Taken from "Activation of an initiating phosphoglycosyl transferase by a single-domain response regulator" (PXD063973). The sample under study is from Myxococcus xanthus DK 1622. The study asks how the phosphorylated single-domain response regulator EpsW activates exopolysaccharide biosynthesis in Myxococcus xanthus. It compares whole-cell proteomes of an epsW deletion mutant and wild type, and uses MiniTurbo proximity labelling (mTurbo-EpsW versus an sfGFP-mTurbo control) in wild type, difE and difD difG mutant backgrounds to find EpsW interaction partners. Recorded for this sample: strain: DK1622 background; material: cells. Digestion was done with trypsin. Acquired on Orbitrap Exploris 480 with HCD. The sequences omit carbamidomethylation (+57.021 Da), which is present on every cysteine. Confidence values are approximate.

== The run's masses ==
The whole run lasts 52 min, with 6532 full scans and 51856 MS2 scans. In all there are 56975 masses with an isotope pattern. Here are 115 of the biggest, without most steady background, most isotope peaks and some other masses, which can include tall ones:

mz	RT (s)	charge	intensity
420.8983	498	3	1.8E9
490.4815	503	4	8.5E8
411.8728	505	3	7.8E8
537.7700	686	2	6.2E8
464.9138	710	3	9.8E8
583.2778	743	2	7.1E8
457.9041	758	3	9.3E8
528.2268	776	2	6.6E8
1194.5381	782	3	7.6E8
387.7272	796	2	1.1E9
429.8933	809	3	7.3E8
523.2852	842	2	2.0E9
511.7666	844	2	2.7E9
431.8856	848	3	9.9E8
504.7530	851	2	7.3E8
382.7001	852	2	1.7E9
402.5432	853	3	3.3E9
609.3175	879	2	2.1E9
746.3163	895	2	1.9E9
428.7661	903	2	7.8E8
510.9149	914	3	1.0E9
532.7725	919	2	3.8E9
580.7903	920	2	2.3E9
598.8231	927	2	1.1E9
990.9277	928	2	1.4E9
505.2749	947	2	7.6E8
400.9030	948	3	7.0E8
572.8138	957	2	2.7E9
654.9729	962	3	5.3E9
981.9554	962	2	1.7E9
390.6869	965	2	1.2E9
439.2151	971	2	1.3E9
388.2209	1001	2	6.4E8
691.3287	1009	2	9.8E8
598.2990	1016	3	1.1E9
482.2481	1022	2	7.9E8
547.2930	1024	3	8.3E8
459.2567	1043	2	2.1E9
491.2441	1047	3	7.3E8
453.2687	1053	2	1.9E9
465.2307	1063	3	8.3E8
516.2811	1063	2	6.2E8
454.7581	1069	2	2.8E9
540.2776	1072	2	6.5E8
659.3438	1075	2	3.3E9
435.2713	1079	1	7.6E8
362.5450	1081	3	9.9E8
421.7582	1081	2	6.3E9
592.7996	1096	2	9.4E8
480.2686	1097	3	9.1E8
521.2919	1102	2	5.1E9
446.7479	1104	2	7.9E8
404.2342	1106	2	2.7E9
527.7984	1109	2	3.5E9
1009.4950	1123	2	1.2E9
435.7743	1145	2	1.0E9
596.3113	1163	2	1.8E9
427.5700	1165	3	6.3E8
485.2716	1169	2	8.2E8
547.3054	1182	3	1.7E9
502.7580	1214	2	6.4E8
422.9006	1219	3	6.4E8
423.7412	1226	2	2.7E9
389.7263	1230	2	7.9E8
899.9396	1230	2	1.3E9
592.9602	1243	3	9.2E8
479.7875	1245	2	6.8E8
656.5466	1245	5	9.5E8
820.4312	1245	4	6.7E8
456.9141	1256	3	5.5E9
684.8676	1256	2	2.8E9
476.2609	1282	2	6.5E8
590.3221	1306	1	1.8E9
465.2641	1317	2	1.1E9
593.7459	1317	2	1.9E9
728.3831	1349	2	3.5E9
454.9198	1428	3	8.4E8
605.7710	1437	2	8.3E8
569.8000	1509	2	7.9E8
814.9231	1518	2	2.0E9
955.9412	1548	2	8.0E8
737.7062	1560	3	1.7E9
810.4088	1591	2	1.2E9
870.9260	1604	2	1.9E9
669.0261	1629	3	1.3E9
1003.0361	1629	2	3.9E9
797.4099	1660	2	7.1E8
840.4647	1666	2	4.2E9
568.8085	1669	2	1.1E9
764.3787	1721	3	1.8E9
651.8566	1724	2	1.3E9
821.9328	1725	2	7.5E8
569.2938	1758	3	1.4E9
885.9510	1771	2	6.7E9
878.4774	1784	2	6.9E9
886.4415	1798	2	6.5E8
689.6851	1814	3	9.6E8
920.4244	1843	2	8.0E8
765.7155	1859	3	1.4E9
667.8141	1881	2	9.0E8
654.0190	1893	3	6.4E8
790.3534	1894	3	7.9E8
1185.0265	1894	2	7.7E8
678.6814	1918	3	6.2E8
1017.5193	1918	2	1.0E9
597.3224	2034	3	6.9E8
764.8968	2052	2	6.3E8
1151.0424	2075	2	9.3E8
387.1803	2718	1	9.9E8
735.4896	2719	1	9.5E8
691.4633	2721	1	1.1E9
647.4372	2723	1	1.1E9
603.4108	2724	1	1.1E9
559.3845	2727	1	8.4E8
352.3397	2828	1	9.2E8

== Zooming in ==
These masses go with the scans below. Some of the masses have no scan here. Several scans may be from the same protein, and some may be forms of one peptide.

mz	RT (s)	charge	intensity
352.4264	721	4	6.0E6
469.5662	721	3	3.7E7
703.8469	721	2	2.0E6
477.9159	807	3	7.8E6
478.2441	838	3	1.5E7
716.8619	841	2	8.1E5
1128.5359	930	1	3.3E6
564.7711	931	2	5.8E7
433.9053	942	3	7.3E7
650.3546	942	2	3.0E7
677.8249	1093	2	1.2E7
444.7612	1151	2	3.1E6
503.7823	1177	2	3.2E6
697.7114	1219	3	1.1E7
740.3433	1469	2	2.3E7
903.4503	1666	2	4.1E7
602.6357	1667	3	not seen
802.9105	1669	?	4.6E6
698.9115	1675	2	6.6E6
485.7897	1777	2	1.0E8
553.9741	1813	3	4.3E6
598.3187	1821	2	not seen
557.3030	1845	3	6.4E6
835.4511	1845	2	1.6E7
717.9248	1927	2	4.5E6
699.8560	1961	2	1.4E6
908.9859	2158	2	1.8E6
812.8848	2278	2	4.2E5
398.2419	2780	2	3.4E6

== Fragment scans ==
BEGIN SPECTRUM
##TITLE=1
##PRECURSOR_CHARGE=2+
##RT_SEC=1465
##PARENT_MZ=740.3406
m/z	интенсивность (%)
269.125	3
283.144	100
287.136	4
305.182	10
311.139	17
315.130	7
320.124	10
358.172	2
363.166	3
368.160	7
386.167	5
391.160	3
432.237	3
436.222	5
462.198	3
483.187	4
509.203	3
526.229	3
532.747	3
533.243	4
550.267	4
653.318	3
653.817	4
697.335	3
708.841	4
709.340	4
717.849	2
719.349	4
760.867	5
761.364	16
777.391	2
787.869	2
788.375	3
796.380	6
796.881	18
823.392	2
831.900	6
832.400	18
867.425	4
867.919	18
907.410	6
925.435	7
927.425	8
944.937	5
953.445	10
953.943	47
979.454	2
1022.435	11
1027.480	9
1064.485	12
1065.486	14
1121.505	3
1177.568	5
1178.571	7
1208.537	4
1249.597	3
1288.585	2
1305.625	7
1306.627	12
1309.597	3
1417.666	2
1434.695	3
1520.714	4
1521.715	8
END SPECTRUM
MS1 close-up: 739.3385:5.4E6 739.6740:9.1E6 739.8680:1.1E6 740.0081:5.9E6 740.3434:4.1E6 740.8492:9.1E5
Peak assignments: y3 +WAR 432.237 | y6 +TAD 719.349 | y8 +GM 907.410 | y9 +D 1022.435 | y10 +V 1121.505 | y11 +S 1208.537 | y12 +T 1309.597
Putative IDs:
#1 AVTSVDGMTADWAR - leaning, 80%
Protein: GMP synthase [glutamine-hydrolyzing] (guaA, Q1D5W6), if the peptide is right

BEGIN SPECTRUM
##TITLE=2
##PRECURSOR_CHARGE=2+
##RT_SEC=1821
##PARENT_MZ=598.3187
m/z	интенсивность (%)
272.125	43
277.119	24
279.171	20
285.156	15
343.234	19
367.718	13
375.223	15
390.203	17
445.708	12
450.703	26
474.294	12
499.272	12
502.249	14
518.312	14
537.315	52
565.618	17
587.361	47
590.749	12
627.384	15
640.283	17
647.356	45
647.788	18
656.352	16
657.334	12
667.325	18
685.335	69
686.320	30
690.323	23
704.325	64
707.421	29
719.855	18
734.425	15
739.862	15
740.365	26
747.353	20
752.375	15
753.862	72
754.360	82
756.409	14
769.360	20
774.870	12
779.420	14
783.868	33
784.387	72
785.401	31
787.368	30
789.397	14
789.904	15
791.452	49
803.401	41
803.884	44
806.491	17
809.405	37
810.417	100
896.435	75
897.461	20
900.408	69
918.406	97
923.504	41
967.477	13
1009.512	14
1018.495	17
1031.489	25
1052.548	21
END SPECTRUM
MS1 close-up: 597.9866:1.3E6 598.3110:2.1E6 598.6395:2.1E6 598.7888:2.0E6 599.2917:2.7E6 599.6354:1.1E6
Peak assignments: y4 518.312 | y5 +E 647.356 | y6 +Y 810.417 | y7 +L 923.504 | y8 +E 1052.548 | b3 +AAE 272.125
Putative IDs:
#1 AAELYEMLVR as its M+1 isotope - leaning, 80%
Protein: TPR domain protein (MXAN_4627, Q1D3I0), if the peptide is right

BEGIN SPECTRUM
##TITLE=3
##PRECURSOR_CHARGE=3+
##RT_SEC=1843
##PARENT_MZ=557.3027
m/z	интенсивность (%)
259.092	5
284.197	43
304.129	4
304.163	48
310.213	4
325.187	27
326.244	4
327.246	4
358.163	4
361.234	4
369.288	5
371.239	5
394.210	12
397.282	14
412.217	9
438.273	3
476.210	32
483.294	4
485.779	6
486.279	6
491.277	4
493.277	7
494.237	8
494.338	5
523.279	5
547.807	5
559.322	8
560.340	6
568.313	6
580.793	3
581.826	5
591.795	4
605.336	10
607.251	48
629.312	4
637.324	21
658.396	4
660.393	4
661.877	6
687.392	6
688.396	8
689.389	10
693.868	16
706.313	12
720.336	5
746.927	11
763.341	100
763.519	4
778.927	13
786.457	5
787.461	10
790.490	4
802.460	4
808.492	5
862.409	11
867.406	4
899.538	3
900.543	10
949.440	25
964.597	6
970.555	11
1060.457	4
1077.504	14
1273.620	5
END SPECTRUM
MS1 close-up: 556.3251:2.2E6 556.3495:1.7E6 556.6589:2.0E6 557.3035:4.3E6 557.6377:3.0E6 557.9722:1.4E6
Peak assignments: y2 +ER 304.163 | y4 +GD 476.210 | y5 +M 607.251 | y5^2 304.129 | y6 +V 706.313 | y7 +G 763.341 | y8 +V 862.409 | y9 +S 949.440 | y10 +Q 1077.504 | y12 +PV 1273.620 | b3 +AVL 284.197 | b4 +L 397.282 | b5 +P 494.338 | b8 +VQS 808.492 | b10 +VG 964.597 | b8-18 790.490 | a4 369.288 | int LPV 310.213 | int PVQ 325.187 | int VLL 326.244 | int PVQS 412.217 | int LPVQ 438.273 | int PVQSVG 568.313
Putative IDs:
#1 AVLLPVQSVGVMGDER - confident, 99%
Protein: GMP synthase [glutamine-hydrolyzing] (guaA, Q1D5W6)

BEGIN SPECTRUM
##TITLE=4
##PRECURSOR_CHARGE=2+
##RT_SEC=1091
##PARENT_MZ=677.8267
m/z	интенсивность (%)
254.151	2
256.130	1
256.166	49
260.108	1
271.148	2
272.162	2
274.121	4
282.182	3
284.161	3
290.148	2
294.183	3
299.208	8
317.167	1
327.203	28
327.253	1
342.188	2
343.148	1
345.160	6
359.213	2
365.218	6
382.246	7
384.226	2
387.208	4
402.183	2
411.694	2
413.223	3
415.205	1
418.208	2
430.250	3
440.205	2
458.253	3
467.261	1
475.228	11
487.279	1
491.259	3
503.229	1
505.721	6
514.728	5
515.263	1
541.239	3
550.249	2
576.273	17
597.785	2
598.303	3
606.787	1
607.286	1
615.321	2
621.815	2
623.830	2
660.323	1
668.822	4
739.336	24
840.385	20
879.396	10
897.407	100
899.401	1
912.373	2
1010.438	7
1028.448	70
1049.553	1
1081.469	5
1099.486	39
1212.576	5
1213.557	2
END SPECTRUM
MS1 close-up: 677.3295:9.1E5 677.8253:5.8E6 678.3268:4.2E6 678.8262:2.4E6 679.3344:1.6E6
Peak assignments: y2 +DR 290.148 | y3 +Q 418.208 | y4 +G 475.228 | y5 +T 576.273 | y6 +Y 739.336 | y7 +T 840.385 | y8 +G 897.407 | y9 +M 1028.448 | y9^2 514.728 | y10 +A 1099.486 | y10^2 550.249 | y11 +L 1212.576 | y11^2 606.787 | b3 +AAL 256.166 | b4 +A 327.203 | b6 +MG 515.263 | y7-18^2 411.694 | y8-18 879.396 | y8-18^2 440.205 | y9-18 1010.438 | y9-18^2 505.721 | y10-18 1081.469 | y10-18^2 541.239 | y11-18^2 597.785 | b7-18 598.303 | a4 299.208 | prec-18^2 668.822 | int AMG 260.108 | int ALAM 387.208 | y11^2 M+1 607.286
Putative IDs:
#1 AALAMGTYTGQDR - confident, 99%
Protein: Uncharacterized protein (MXAN_0745, Q1DEB2)

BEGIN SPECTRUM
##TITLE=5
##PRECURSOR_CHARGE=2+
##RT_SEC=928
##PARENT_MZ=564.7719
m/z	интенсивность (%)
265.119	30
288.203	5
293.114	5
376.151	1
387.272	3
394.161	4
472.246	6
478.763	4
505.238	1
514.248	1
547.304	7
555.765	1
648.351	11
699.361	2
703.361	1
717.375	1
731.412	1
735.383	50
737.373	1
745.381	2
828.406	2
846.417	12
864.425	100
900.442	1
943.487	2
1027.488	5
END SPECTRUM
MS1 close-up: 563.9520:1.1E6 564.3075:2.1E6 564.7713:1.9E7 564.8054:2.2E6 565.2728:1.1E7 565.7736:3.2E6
Peak assignments: y2 +LR 288.203 | y3 +V 387.272 | y4 +C 547.304 | y5 +T 648.351 | y6 +S 735.383 | y7 +E 864.425 | y8 +Y 1027.488 | y8^2 514.248 | b2 +TY 265.119 | b3 +E 394.161 | y6-18 717.375 | y7-18 846.417 | y8-18^2 505.238 | b3-18 376.151 | prec-18^2 555.765 | int YE 293.114
Putative IDs:
#1 TYESTCVLR - confident, 99%
Protein: GMP synthase [glutamine-hydrolyzing] (guaA, Q1D5W6)

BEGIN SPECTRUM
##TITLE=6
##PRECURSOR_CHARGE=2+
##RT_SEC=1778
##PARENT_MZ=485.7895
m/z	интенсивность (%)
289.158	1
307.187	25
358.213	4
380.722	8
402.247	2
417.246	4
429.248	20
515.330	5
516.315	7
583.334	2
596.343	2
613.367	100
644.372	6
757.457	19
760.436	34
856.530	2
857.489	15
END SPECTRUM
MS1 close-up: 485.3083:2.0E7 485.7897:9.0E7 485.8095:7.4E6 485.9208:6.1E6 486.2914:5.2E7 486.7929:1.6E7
Peak assignments: y3 +LER 417.246 | y4 +V 516.315 | y5 +P 613.367 | y5^2 307.187 | y6 +F 760.436 | y6^2 380.722 | y7 +P 857.489 | y7^2 429.248 | b3 +LPF 358.213 | y5-17 596.343
Putative IDs:
#1 LPFPVLER - confident, 99%
Protein: GMP synthase [glutamine-hydrolyzing] (guaA, Q1D5W6)

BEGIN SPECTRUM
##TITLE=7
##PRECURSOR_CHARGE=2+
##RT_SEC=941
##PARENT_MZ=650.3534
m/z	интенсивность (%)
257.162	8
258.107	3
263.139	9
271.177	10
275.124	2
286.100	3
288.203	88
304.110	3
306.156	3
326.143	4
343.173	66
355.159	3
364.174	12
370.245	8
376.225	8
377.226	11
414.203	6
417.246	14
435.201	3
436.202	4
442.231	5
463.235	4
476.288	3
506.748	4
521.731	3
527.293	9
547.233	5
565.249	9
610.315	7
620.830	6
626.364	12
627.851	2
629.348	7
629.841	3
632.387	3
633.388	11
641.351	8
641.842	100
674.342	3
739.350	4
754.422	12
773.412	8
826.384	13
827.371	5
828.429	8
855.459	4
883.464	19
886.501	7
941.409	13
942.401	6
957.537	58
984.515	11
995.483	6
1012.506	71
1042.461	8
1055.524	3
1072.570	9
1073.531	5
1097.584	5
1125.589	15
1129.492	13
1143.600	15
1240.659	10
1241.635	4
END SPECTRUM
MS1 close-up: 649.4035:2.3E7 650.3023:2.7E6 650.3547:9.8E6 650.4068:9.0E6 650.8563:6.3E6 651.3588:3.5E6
Peak assignments: y2 +IR 288.203 | y3 +E 417.246 | y5 +QE 674.342 | y6 +V 773.412 | y7 +I 886.501 | y8 +A 957.537 | y9 +D 1072.570 | y10 +A 1143.600 | b3 +RAD 343.173 | b5 +AI 527.293 | b6 +V 626.364 | b7 +Q 754.422 | b8 +E 883.464 | b8^2 442.231 | b9 +E 1012.506 | b10 +I 1125.589 | y2-17 271.177 | b3-17 326.143 | b9-17 995.483 | a9 984.515 | prec-18^2 641.351 | prec-17^2 641.842 | int QE 258.107
Putative IDs:
#1 RADAIVQEEIR - confident, 99%
Protein: GMP synthase [glutamine-hydrolyzing] (guaA, Q1D5W6)

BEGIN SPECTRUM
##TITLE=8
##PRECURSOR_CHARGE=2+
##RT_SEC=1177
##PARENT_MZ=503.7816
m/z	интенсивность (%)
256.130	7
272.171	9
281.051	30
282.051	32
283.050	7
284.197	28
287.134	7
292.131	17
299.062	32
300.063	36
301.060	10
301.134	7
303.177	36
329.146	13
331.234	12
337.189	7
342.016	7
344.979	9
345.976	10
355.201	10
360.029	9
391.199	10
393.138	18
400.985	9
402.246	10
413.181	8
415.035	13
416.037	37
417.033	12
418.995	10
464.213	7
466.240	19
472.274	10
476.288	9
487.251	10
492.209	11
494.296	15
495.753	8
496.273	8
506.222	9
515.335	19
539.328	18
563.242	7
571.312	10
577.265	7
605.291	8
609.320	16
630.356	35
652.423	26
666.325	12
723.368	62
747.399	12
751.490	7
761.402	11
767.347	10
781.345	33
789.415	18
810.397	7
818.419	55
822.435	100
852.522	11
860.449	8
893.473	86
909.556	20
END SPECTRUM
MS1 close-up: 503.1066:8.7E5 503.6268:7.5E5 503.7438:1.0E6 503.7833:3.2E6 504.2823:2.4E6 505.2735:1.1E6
Peak assignments: y3 +IAK 331.234 | y4 +Y 494.296 | y5 +D 609.320 | y6 +N 723.368 | y7 +V 822.435 | y8 +A 893.473 | b3 +IAV 284.197 | b7 789.415 | b8 +A 860.449 | y4-18 476.288 | int VND 329.146 | int NDY 393.138 | int VNDY 492.209 | int NDYI 506.222
Putative IDs:
#1 IAVNDYIAK - confident, 99%
Protein: 5'-nucleotidase family protein (MXAN_2661, Q1D8Z3)

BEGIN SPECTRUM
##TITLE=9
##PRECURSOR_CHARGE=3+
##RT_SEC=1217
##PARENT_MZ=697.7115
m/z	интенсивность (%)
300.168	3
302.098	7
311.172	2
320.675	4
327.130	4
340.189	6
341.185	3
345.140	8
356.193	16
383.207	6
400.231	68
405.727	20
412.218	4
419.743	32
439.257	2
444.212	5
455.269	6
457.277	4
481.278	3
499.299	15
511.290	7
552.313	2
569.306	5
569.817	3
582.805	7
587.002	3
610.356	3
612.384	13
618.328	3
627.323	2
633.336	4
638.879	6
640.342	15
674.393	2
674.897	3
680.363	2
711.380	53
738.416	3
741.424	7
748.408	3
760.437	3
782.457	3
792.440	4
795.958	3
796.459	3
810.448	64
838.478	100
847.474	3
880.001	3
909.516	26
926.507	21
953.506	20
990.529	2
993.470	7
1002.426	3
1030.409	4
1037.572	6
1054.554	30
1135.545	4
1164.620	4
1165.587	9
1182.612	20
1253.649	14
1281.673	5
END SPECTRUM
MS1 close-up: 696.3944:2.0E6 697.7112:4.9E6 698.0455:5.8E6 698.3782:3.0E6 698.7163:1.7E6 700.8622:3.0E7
Peak assignments: y3 +PQR 400.231 | y4 +V 499.299 | y5 +L 612.384 | y6 +E 741.424 | y7 +P 838.478 | y7^2 419.743 | y8 +D 953.506 | y9 +T 1054.554 | y10 +Q 1182.612 | y11 +V 1281.673 | b4 300.168 | b7 +PTA 569.306 | b8 +A 640.342 | b8^2 320.675 | b9 +A 711.380 | b9^2 356.193 | b10 +V 810.448 | b10^2 405.727 | b11 +V 909.516 | b12 +Q 1037.572 | b13^2 +T 569.817 | b14 +D 1253.649 | b14^2 627.323 | y3-17 383.207 | y10-17 1165.587 | y10-18^2 582.805 | b10-18 792.440 | b14-18^2 618.328 | a10 782.457 | int QTD-18 327.130 | int PEL 340.189 | int PTAA 341.185 | int QTD 345.140 | int PTAAA 412.218 | int PELV 439.257 | int VQTD 444.212 | int PTAAAV 511.290
Putative IDs:
#1 GGGKPTAAAVVQTDPELVPQR - confident, 99%
Protein: Uncharacterized protein (MXAN_0745, Q1DEB2)

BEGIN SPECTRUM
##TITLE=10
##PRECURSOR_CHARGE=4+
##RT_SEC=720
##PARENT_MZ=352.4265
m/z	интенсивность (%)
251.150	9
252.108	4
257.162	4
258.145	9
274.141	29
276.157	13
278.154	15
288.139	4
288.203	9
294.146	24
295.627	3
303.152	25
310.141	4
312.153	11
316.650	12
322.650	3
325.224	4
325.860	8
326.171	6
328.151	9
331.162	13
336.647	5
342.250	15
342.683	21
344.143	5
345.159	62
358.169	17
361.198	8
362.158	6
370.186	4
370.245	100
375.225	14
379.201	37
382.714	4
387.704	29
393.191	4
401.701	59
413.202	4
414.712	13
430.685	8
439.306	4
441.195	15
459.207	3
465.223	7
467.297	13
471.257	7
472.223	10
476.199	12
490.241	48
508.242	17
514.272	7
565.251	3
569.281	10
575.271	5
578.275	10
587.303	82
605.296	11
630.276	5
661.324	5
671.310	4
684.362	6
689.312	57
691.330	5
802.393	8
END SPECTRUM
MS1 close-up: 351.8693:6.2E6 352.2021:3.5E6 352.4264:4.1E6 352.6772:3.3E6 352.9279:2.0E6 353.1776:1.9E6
Peak assignments: y2 +MK 278.154 | y3 +T 379.201 | y4 +E 508.242 | y5 +P 605.296 | y5^2 303.152 | b3 +SHH 362.158 | b4 +N 476.199 | b5 +V 575.271 | b5^2 288.139 | b6^2 +G 316.650 | b7 +G 689.312 | b7^2 345.159 | b8 +L 802.393 | b8^2 401.701 | y5-18^2 294.146 | y10-18^2 514.272 | b3-18 344.143 | b7-17^2 336.647 | b8-17^2 393.191 | int HN 252.108 | int PET-18 310.141 | int PET 328.151
Putative IDs:
#1 SHHNVGGLPETMK - confident, 99%
Protein: GMP synthase [glutamine-hydrolyzing] (guaA, Q1D5W6)
Probable co-eluting peptide: KAGLPPDVEK, charge 3, m/z 351.87; its peaks: b3 257.162 | y2 276.157 | b4 370.245 | y3 375.225 | b5 467.297 | y5 587.303

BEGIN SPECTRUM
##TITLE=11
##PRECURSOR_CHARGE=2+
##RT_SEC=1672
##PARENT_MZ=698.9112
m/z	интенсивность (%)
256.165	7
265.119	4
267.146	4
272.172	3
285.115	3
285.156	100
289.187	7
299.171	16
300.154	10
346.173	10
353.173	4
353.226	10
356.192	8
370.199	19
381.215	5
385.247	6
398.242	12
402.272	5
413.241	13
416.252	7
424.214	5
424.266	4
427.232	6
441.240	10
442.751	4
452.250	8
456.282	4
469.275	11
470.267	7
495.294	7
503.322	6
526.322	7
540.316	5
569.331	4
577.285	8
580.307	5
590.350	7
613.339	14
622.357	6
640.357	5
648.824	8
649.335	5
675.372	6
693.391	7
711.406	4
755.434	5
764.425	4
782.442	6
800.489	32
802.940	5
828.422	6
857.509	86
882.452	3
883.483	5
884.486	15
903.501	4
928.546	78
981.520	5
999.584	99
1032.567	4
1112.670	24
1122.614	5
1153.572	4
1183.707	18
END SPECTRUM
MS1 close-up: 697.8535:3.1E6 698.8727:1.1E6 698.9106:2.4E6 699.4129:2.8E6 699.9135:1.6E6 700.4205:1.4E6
Peak assignments: y3 +AAK 289.187 | y4 +I 402.272 | y5 +T 503.322 | y6 +S 590.350 | y8 +PL 800.489 | y9 +G 857.509 | y10 +A 928.546 | y11 +A 999.584 | y12 +L 1112.670 | y13 +A 1183.707 | b3 +VNA 285.156 | b4 +L 398.242 | b5 +A 469.275 | b6 +A 540.316 | y4-17 385.247 | b3-18 267.146 | b4-17 381.215 | b5-17 452.250 | b7-17 580.307 | int ALA 256.165 | int NAL 299.171
Putative IDs:
#1 VNALAAGPLSTIAAK - confident, 99%
Protein: Enoyl-[acyl-carrier-protein] reductase [NADH] (MXAN_6034, Q1CZK4)

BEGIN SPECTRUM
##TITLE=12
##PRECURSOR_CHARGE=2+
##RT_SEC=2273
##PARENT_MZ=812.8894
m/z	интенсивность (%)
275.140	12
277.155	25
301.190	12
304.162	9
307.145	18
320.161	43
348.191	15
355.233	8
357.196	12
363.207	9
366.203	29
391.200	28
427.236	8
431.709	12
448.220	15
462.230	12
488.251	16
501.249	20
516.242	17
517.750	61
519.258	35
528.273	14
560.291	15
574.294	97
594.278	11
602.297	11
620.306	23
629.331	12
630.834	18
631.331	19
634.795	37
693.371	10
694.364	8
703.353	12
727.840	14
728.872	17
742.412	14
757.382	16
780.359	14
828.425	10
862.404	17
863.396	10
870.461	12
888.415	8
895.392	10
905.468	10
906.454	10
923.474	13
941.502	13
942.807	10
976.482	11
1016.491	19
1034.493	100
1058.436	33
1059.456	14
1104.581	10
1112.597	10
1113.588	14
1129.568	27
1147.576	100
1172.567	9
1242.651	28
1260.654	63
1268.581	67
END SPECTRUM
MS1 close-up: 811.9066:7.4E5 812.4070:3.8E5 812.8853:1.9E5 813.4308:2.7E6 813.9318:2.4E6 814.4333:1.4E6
Peak assignments: y2 +CK 307.145 | y5 +MGV 594.278 | y6 +W 780.359 | y7 +D 895.392 | y8 +Y 1058.436 | y10 +PI 1268.581 | y10^2 634.795 | y11^2 +W 727.840 | b3 +VAW 357.196
Putative IDs:
#1 VAWPIYDWMGVCK - confident, 99%
Protein: Enoyl-[acyl-carrier-protein] reductase [NADH] (MXAN_6034, Q1CZK4)

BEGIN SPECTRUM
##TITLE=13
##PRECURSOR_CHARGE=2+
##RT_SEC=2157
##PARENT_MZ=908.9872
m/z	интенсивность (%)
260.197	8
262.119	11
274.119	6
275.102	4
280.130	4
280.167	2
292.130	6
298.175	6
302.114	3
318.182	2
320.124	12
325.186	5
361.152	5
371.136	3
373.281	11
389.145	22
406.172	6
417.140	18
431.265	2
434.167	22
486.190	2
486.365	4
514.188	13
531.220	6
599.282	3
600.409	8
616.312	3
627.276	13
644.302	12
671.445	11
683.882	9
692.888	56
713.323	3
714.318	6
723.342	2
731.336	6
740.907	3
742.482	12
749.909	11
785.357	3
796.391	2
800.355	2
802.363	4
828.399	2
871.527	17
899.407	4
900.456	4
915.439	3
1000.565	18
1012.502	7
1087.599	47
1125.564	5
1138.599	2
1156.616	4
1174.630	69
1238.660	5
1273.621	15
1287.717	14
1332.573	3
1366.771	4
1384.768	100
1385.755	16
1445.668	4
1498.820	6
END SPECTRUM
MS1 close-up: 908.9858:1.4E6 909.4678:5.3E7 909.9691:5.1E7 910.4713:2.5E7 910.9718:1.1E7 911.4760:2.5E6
Peak assignments: y12 1273.621 | b3 +FAV 318.182 | b4 +L 431.265 | prec-17^2 900.456
Putative IDs:
#1 FAVLLPVQSVGVMGDER - doubtful, 35%
#2 M[Oxidation]ASPKTHRSGFAALIGR as its M+1 isotope - doubtful, 25%
Another sequence also explains some of the peaks.
Protein: GMP synthase [glutamine-hydrolyzing] (guaA, Q1D5W6), if the peptide is right

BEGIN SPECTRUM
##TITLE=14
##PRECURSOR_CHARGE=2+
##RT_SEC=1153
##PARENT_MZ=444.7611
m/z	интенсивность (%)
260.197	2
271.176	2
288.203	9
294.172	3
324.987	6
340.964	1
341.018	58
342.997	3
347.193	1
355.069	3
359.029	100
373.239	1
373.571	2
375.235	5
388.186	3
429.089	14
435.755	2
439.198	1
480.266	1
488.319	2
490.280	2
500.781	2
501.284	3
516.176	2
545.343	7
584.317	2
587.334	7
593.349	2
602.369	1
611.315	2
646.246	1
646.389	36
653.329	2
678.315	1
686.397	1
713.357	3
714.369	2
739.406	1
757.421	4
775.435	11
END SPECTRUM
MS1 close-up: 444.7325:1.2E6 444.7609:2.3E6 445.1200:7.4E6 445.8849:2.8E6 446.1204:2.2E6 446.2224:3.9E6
Peak assignments: y2 +LR 288.203 | y3 +S 375.235 | y4 +I 488.319 | y5 +G 545.343 | y6 +T 646.389 | y7 +E 775.435 | y2-17 271.176 | y7-18 757.421 | prec-18^2 435.755
Putative IDs:
#1 IETGISLR - confident, 99%
Protein: 5'-nucleotidase family protein (MXAN_2661, Q1D8Z3)

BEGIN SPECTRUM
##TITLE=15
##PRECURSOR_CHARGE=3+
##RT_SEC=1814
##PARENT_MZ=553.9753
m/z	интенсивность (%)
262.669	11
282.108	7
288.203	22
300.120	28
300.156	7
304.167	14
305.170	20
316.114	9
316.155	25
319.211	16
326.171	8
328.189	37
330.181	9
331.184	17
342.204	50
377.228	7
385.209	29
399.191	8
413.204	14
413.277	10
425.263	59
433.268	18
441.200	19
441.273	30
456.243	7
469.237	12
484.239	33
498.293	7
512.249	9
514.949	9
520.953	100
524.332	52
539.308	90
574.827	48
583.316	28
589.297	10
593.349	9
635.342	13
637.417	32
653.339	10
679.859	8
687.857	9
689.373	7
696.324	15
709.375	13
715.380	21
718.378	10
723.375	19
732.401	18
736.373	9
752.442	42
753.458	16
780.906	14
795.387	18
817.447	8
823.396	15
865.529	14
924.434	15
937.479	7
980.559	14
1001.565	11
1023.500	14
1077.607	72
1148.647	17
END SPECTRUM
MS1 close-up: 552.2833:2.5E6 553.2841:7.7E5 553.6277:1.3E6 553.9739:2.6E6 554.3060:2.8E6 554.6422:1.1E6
Peak assignments: y2 +LR 288.203 | y3 +H 425.263 | y4 +V 524.332 | y4^2 262.669 | y5 +L 637.417 | y5^2 319.211 | y6 +D 752.442 | y7 +L 865.529 | y7^2 433.268 | y8 +D 980.559 | y9 +P 1077.607 | y9^2 539.308 | y10 +A 1148.647 | y10^2 574.827 | y13^2 +SDI 732.401 | y14^3 +P 520.953 | b4 399.191 | b6 +IA 583.316 | b8 +PD 795.387 | b10 +LD 1023.500 | int PSD-18 282.108 | int PSD 300.120 | int DIA 300.156 | int PDL 326.171 | int DLV 328.189 | int LDL 342.204 | int PSDI 413.204 | int PDLD 441.200 | int LDLV 441.273 | int PSDIA 484.239
Putative IDs:
#1 VPSDIAPDLDLVHLR - confident, 99%
Protein: TPR domain protein (MXAN_4627, Q1D3I0)

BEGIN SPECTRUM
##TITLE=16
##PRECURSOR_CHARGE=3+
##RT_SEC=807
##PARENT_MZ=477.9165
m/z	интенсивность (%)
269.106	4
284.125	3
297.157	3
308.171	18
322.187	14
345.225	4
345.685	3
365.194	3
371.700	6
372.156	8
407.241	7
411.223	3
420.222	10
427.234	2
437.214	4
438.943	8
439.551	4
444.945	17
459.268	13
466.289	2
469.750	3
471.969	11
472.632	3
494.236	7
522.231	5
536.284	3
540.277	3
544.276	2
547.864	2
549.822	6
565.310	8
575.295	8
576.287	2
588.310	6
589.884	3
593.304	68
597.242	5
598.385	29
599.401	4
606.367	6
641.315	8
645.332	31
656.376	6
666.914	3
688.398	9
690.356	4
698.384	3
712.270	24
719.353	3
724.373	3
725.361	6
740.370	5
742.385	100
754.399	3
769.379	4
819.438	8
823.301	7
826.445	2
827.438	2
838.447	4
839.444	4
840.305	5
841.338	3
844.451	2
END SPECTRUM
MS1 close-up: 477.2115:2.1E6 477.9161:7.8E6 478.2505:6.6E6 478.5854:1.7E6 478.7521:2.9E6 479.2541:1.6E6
Peak assignments: y3 +GLR 345.225 | y4 +N 459.268 | y5 +E 588.310 | y6 +G 645.332 | y7 +P 742.385 | y7^2 371.700 | y8 +P 839.444 | y8^2 420.222 | b3 +VHA 308.171 | b4 +V 407.241 | b5 +E 536.284 | b6 +G 593.304 | b6^2 297.157 | b7 +P 690.356 | b7^2 345.685 | y7-18 724.373 | y7-17 725.361 | b6-18 575.295 | a6 565.310 | int EGP 284.125 | int HAVE 437.214
Putative IDs:
#1 VHAVEGPPGENGLR - confident, 99%
Protein: Uncharacterized protein (MXAN_0745, Q1DEB2)

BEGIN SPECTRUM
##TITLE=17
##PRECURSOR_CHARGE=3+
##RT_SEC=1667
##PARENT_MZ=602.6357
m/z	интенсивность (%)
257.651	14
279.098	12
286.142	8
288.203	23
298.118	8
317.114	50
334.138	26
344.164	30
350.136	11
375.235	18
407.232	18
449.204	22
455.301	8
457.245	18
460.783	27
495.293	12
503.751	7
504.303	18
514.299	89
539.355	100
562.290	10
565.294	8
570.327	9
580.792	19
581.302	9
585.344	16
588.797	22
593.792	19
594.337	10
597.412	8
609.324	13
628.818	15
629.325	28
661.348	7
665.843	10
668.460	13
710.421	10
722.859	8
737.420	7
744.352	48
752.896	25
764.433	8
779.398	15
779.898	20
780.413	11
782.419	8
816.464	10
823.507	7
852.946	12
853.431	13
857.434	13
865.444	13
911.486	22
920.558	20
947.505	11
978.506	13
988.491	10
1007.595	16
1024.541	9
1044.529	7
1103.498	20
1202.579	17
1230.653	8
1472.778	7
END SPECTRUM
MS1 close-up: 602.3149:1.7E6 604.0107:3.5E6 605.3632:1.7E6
Peak assignments: y2 +WE 334.138 | b4 449.204 | b5 +I 562.290 | b11^2 565.294 | b12 +T 1230.653 | b14 +IE 1472.778
Putative IDs:
#1 VAYDISSKPPATIEWE - fairly confident, 90%
Protein: GMP synthase [glutamine-hydrolyzing] (guaA, Q1D5W6)

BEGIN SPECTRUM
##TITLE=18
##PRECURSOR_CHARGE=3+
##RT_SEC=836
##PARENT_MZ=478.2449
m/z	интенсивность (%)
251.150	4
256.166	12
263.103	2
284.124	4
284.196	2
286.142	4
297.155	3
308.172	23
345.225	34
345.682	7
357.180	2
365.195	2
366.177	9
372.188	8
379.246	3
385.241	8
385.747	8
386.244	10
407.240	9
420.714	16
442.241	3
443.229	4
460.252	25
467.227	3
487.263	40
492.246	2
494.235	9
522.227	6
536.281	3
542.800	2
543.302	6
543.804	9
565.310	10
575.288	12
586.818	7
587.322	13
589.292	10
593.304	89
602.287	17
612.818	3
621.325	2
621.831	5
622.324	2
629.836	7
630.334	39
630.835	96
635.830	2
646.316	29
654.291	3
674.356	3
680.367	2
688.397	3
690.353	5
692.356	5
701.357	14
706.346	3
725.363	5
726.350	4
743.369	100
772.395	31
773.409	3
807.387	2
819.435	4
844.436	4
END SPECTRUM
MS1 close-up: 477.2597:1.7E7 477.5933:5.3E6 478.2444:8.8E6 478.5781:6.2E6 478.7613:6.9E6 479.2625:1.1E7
Compared with scan 16, this peptide measures about 0.99 Da heavier. Recurring here: scan 16's b3, b4, b5, b6, b6^2, b7, b7^2 and y3. Shifted by that mass, divided by the ion's charge: scan 16's y4 to 460.252, y5 to 589.292, y6 to 646.316, y7 to 743.369, y7^2 to 372.188.
Peak assignments: y3 +GLR 345.225 | y4 +N[Deamidated] 460.252 | y5 +E 589.292 | y6 +G 646.316 | y7 +P 743.369 | y7^2 372.188 | y8^2 +P 420.714 | b3 +VHA 308.172 | b4 +V 407.240 | b5 +E 536.281 | b6 +G 593.304 | b6^2 297.155 | b7 +P 690.353 | b7^2 345.682 | b9 +PG 844.436 | y4-18 442.241 | y4-17 443.229 | y7-18 725.363 | b6-18 575.288 | a4 379.246 | a6 565.310 | int EGP 284.124 | int VEG 286.142 | int AVEG 357.180
Putative IDs:
#1 VHAVEGPPGEN[Deamidated]GLR - confident, 99%
Protein: Uncharacterized protein (MXAN_0745, Q1DEB2)

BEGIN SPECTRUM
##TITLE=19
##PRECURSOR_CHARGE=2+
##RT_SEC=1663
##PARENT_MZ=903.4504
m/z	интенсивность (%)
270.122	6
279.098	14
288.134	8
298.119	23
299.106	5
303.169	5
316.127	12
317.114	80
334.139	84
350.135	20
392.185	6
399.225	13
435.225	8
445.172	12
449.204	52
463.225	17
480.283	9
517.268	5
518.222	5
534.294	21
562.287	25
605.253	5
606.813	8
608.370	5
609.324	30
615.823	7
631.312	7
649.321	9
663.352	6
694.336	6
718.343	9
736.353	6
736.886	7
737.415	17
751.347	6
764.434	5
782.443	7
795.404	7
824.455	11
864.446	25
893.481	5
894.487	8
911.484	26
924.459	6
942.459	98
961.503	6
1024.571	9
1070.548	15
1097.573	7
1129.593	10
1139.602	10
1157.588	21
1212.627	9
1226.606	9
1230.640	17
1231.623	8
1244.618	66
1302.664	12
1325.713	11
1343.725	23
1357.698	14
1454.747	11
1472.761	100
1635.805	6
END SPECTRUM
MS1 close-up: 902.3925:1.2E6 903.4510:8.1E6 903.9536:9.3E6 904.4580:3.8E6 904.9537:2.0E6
Same neutral mass as scan 17, in a different charge state and at about the same time. The peaks in common include that scan's b4, b5, b12, b14 and y2.
Peak assignments: y2 +WE 334.139 | y8 942.459 | y9 +K 1070.548 | y10 +S 1157.588 | y11 +S 1244.618 | y12 +I 1357.698 | y14 +YD 1635.805 | b4 449.204 | b5 +I 562.287 | b6 +S 649.321 | b7 +S 736.353 | b8 +K 864.446 | b9 +P 961.503 | b11 +PA 1129.593 | b12 +T 1230.640 | b12^2 615.823 | b13 +I 1343.725 | b14 +E 1472.761 | b14^2 736.886 | y2-18 316.127 | y3-18 445.172 | y8-18 924.459 | y11-18 1226.606 | b6-18 631.312 | b7-18 718.343 | b12-18 1212.627 | b12-18^2 606.813 | b13-18 1325.713 | b13-18^2 663.352 | b14-18 1454.747 | a5 534.294 | int YD 279.098 | int SSK 303.169 | int AYD 350.135 | int YDI 392.185 | int PPATI 480.283 | int PPATIE 609.324
Putative IDs:
#1 VAYDISSKPPATIEWE - confident, 99%
Protein: GMP synthase [glutamine-hydrolyzing] (guaA, Q1D5W6)

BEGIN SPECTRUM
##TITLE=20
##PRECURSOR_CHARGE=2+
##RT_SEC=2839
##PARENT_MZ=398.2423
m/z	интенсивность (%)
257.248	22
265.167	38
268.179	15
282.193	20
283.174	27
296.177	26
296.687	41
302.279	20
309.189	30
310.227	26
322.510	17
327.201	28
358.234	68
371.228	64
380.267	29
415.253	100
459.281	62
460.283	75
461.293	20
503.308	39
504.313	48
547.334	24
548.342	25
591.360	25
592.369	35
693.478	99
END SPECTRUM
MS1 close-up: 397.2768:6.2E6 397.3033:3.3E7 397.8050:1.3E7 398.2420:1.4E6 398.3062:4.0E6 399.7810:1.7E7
Peak assignments: none
Putative IDs: none found

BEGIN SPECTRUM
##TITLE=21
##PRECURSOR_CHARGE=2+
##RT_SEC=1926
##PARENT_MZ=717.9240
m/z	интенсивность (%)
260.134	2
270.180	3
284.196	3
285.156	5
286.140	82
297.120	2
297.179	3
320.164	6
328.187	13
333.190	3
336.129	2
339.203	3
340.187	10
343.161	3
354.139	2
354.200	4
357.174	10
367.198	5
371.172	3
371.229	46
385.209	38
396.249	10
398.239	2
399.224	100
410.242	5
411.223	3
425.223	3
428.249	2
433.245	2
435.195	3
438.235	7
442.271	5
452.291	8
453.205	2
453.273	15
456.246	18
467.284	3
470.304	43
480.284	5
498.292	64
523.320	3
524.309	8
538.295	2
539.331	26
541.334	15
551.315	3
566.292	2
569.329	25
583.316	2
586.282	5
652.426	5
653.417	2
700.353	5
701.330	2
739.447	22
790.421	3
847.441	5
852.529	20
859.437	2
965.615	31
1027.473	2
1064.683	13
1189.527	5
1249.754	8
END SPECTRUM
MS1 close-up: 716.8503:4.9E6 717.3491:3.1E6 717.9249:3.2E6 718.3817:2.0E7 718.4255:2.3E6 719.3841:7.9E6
Peak assignments: y4 442.271 | y5 +P 539.331 | y6 +L 652.426 | y7 +S 739.447 | y8 +L 852.529 | y9 +L 965.615 | y10 +V 1064.683 | y12 +GQ 1249.754 | b4 371.172 | b6 +VL 583.316 | b4-17 354.139 | b5-17 453.205 | b6-17 566.292
Putative IDs:
#1 GQGQVLLSLPGPLR - confident, 99%
Protein: TPR domain protein (MXAN_4627, Q1D3I0)

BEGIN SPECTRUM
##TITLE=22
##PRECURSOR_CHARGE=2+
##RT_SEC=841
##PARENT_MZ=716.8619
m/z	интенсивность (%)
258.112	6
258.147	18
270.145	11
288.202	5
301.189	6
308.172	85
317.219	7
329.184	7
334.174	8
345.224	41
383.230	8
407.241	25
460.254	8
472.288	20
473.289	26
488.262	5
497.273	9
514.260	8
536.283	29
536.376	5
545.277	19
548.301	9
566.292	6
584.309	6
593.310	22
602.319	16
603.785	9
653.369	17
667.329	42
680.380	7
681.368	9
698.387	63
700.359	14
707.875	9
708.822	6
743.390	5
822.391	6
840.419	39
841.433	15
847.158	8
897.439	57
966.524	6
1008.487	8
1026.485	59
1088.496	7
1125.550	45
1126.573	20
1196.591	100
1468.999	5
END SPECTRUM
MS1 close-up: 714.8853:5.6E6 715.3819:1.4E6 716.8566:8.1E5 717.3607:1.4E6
The same neutral mass as scan 18, in a different charge state and at about the same time. Recurring here: scan 18's b3, b4, b5, b6, y3 and y4.
Peak assignments: y2 +LR 288.202 | y3 +G 345.224 | y4 +N[Deamidated] 460.254 | y8 840.419 | y9 +G 897.439 | y10 +E 1026.485 | y11 +V 1125.550 | y12 +A 1196.591 | y13^2 +H 667.329 | b3 +VHA 308.172 | b4 +V 407.241 | b5 +E 536.283 | b6 +G 593.310 | b11 1088.496 | y10-18 1008.487
Putative IDs:
#1 VHAVEGPPGEN[Deamidated]GLR - confident, 99%
Protein: Uncharacterized protein (MXAN_0745, Q1DEB2)

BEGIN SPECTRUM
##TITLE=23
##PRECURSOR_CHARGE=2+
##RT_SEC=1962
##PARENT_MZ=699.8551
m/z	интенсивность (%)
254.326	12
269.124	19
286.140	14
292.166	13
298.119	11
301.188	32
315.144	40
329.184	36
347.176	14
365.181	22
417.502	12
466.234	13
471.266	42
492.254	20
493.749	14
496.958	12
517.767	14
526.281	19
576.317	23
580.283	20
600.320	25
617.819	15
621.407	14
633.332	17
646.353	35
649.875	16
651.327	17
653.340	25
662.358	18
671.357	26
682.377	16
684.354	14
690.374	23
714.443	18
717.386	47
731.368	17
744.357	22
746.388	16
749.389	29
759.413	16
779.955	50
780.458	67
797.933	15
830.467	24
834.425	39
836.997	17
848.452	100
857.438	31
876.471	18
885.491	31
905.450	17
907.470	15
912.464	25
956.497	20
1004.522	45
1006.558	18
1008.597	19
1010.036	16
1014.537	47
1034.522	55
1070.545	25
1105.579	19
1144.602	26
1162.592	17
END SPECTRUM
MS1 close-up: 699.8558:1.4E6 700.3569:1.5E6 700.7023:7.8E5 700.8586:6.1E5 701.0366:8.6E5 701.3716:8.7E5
Peak assignments: y3 +QAF 365.181 | y7 907.470 | y8 +Y 1070.545 | b4 329.184 | b5 +Y 492.254 | b7 +KE 749.389 | b8 +V 848.452 | b9 +W 1034.522 | b9^2 517.767 | b10 +Q 1162.592 | b7-18 731.368 | a4 301.188
Putative IDs:
#1 SAGLYKEVWQAF - confident, 99%
Protein: GMP synthase [glutamine-hydrolyzing] (guaA, Q1D5W6)

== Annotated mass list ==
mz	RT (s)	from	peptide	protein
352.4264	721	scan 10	SHHNVGGLPETMK	guaA
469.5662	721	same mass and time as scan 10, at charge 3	SHHNVGGLPETMK	guaA
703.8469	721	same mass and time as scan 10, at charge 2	SHHNVGGLPETMK	guaA
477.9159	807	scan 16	VHAVEGPPGENGLR	Uncharacterized protein (Q1DEB2)
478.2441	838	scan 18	VHAVEGPPGEN[Deamidated]GLR	Uncharacterized protein (Q1DEB2)
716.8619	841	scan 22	VHAVEGPPGEN[Deamidated]GLR	Uncharacterized protein (Q1DEB2)
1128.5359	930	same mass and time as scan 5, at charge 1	TYESTCVLR	guaA
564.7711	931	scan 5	TYESTCVLR	guaA
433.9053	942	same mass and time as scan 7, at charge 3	RADAIVQEEIR	guaA
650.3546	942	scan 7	RADAIVQEEIR	guaA
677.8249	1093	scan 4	AALAMGTYTGQDR	Uncharacterized protein (Q1DEB2)
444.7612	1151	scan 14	IETGISLR	5'-nucleotidase family protein (Q1D8Z3)
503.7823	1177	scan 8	IAVNDYIAK	5'-nucleotidase family protein (Q1D8Z3)
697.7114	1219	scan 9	GGGKPTAAAVVQTDPELVPQR	Uncharacterized protein (Q1DEB2)
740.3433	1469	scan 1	AVTSVDGMTADWAR (uncertain)	guaA, if the peptide is right
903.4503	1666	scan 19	VAYDISSKPPATIEWE	guaA
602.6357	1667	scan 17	VAYDISSKPPATIEWE	guaA
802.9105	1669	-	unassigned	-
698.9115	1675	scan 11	VNALAAGPLSTIAAK	Enoyl-[acyl-carrier-protein] reductase [NADH] (Q1CZK4)
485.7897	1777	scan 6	LPFPVLER	guaA
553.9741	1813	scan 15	VPSDIAPDLDLVHLR	TPR domain protein (Q1D3I0)
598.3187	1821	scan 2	AAELYEMLVR as its M+1 isotope (uncertain)	TPR domain protein (Q1D3I0), if the peptide is right
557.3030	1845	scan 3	AVLLPVQSVGVMGDER	guaA
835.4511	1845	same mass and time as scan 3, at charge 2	AVLLPVQSVGVMGDER	guaA
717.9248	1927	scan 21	GQGQVLLSLPGPLR	TPR domain protein (Q1D3I0)
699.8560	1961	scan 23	SAGLYKEVWQAF	guaA
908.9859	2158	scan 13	FAVLLPVQSVGVMGDER (only a guess)	guaA, if the peptide is right
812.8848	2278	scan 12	VAWPIYDWMGVCK	Enoyl-[acyl-carrier-protein] reductase [NADH] (Q1CZK4)
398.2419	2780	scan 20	unassigned	-

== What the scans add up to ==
- Scans 3, 5, 6, 7, 10, 17, 19 and 23: 7 peptides of GMP synthase [glutamine-hydrolyzing] (guaA, Q1D5W6). These scans cover residues 349-361, 418-465, 480-487 and 502-517 of its 517 residues. Scans 1 and 13 may belong here too.
- Scans 4, 9, 16, 18 and 22: 3 peptides of Uncharacterized protein (MXAN_0745, Q1DEB2). These scans cover residues 47-60, 110-130 and 134-146 of its 239 residues.
- Scans 8 and 14: 2 peptides of 5'-nucleotidase family protein (MXAN_2661, Q1D8Z3). These scans cover residues 613-621 and 636-643 of its 794 residues.
- Scans 11 and 12: 2 peptides of Enoyl-[acyl-carrier-protein] reductase [NADH] (MXAN_6034, Q1CZK4). These scans cover residues 148-160 and 181-195 of its 272 residues.
- Scans 15 and 21: 2 peptides of TPR domain protein (MXAN_4627, Q1D3I0). These scans cover residues 411-439 of its 498 residues. Scan 2 may belong here too.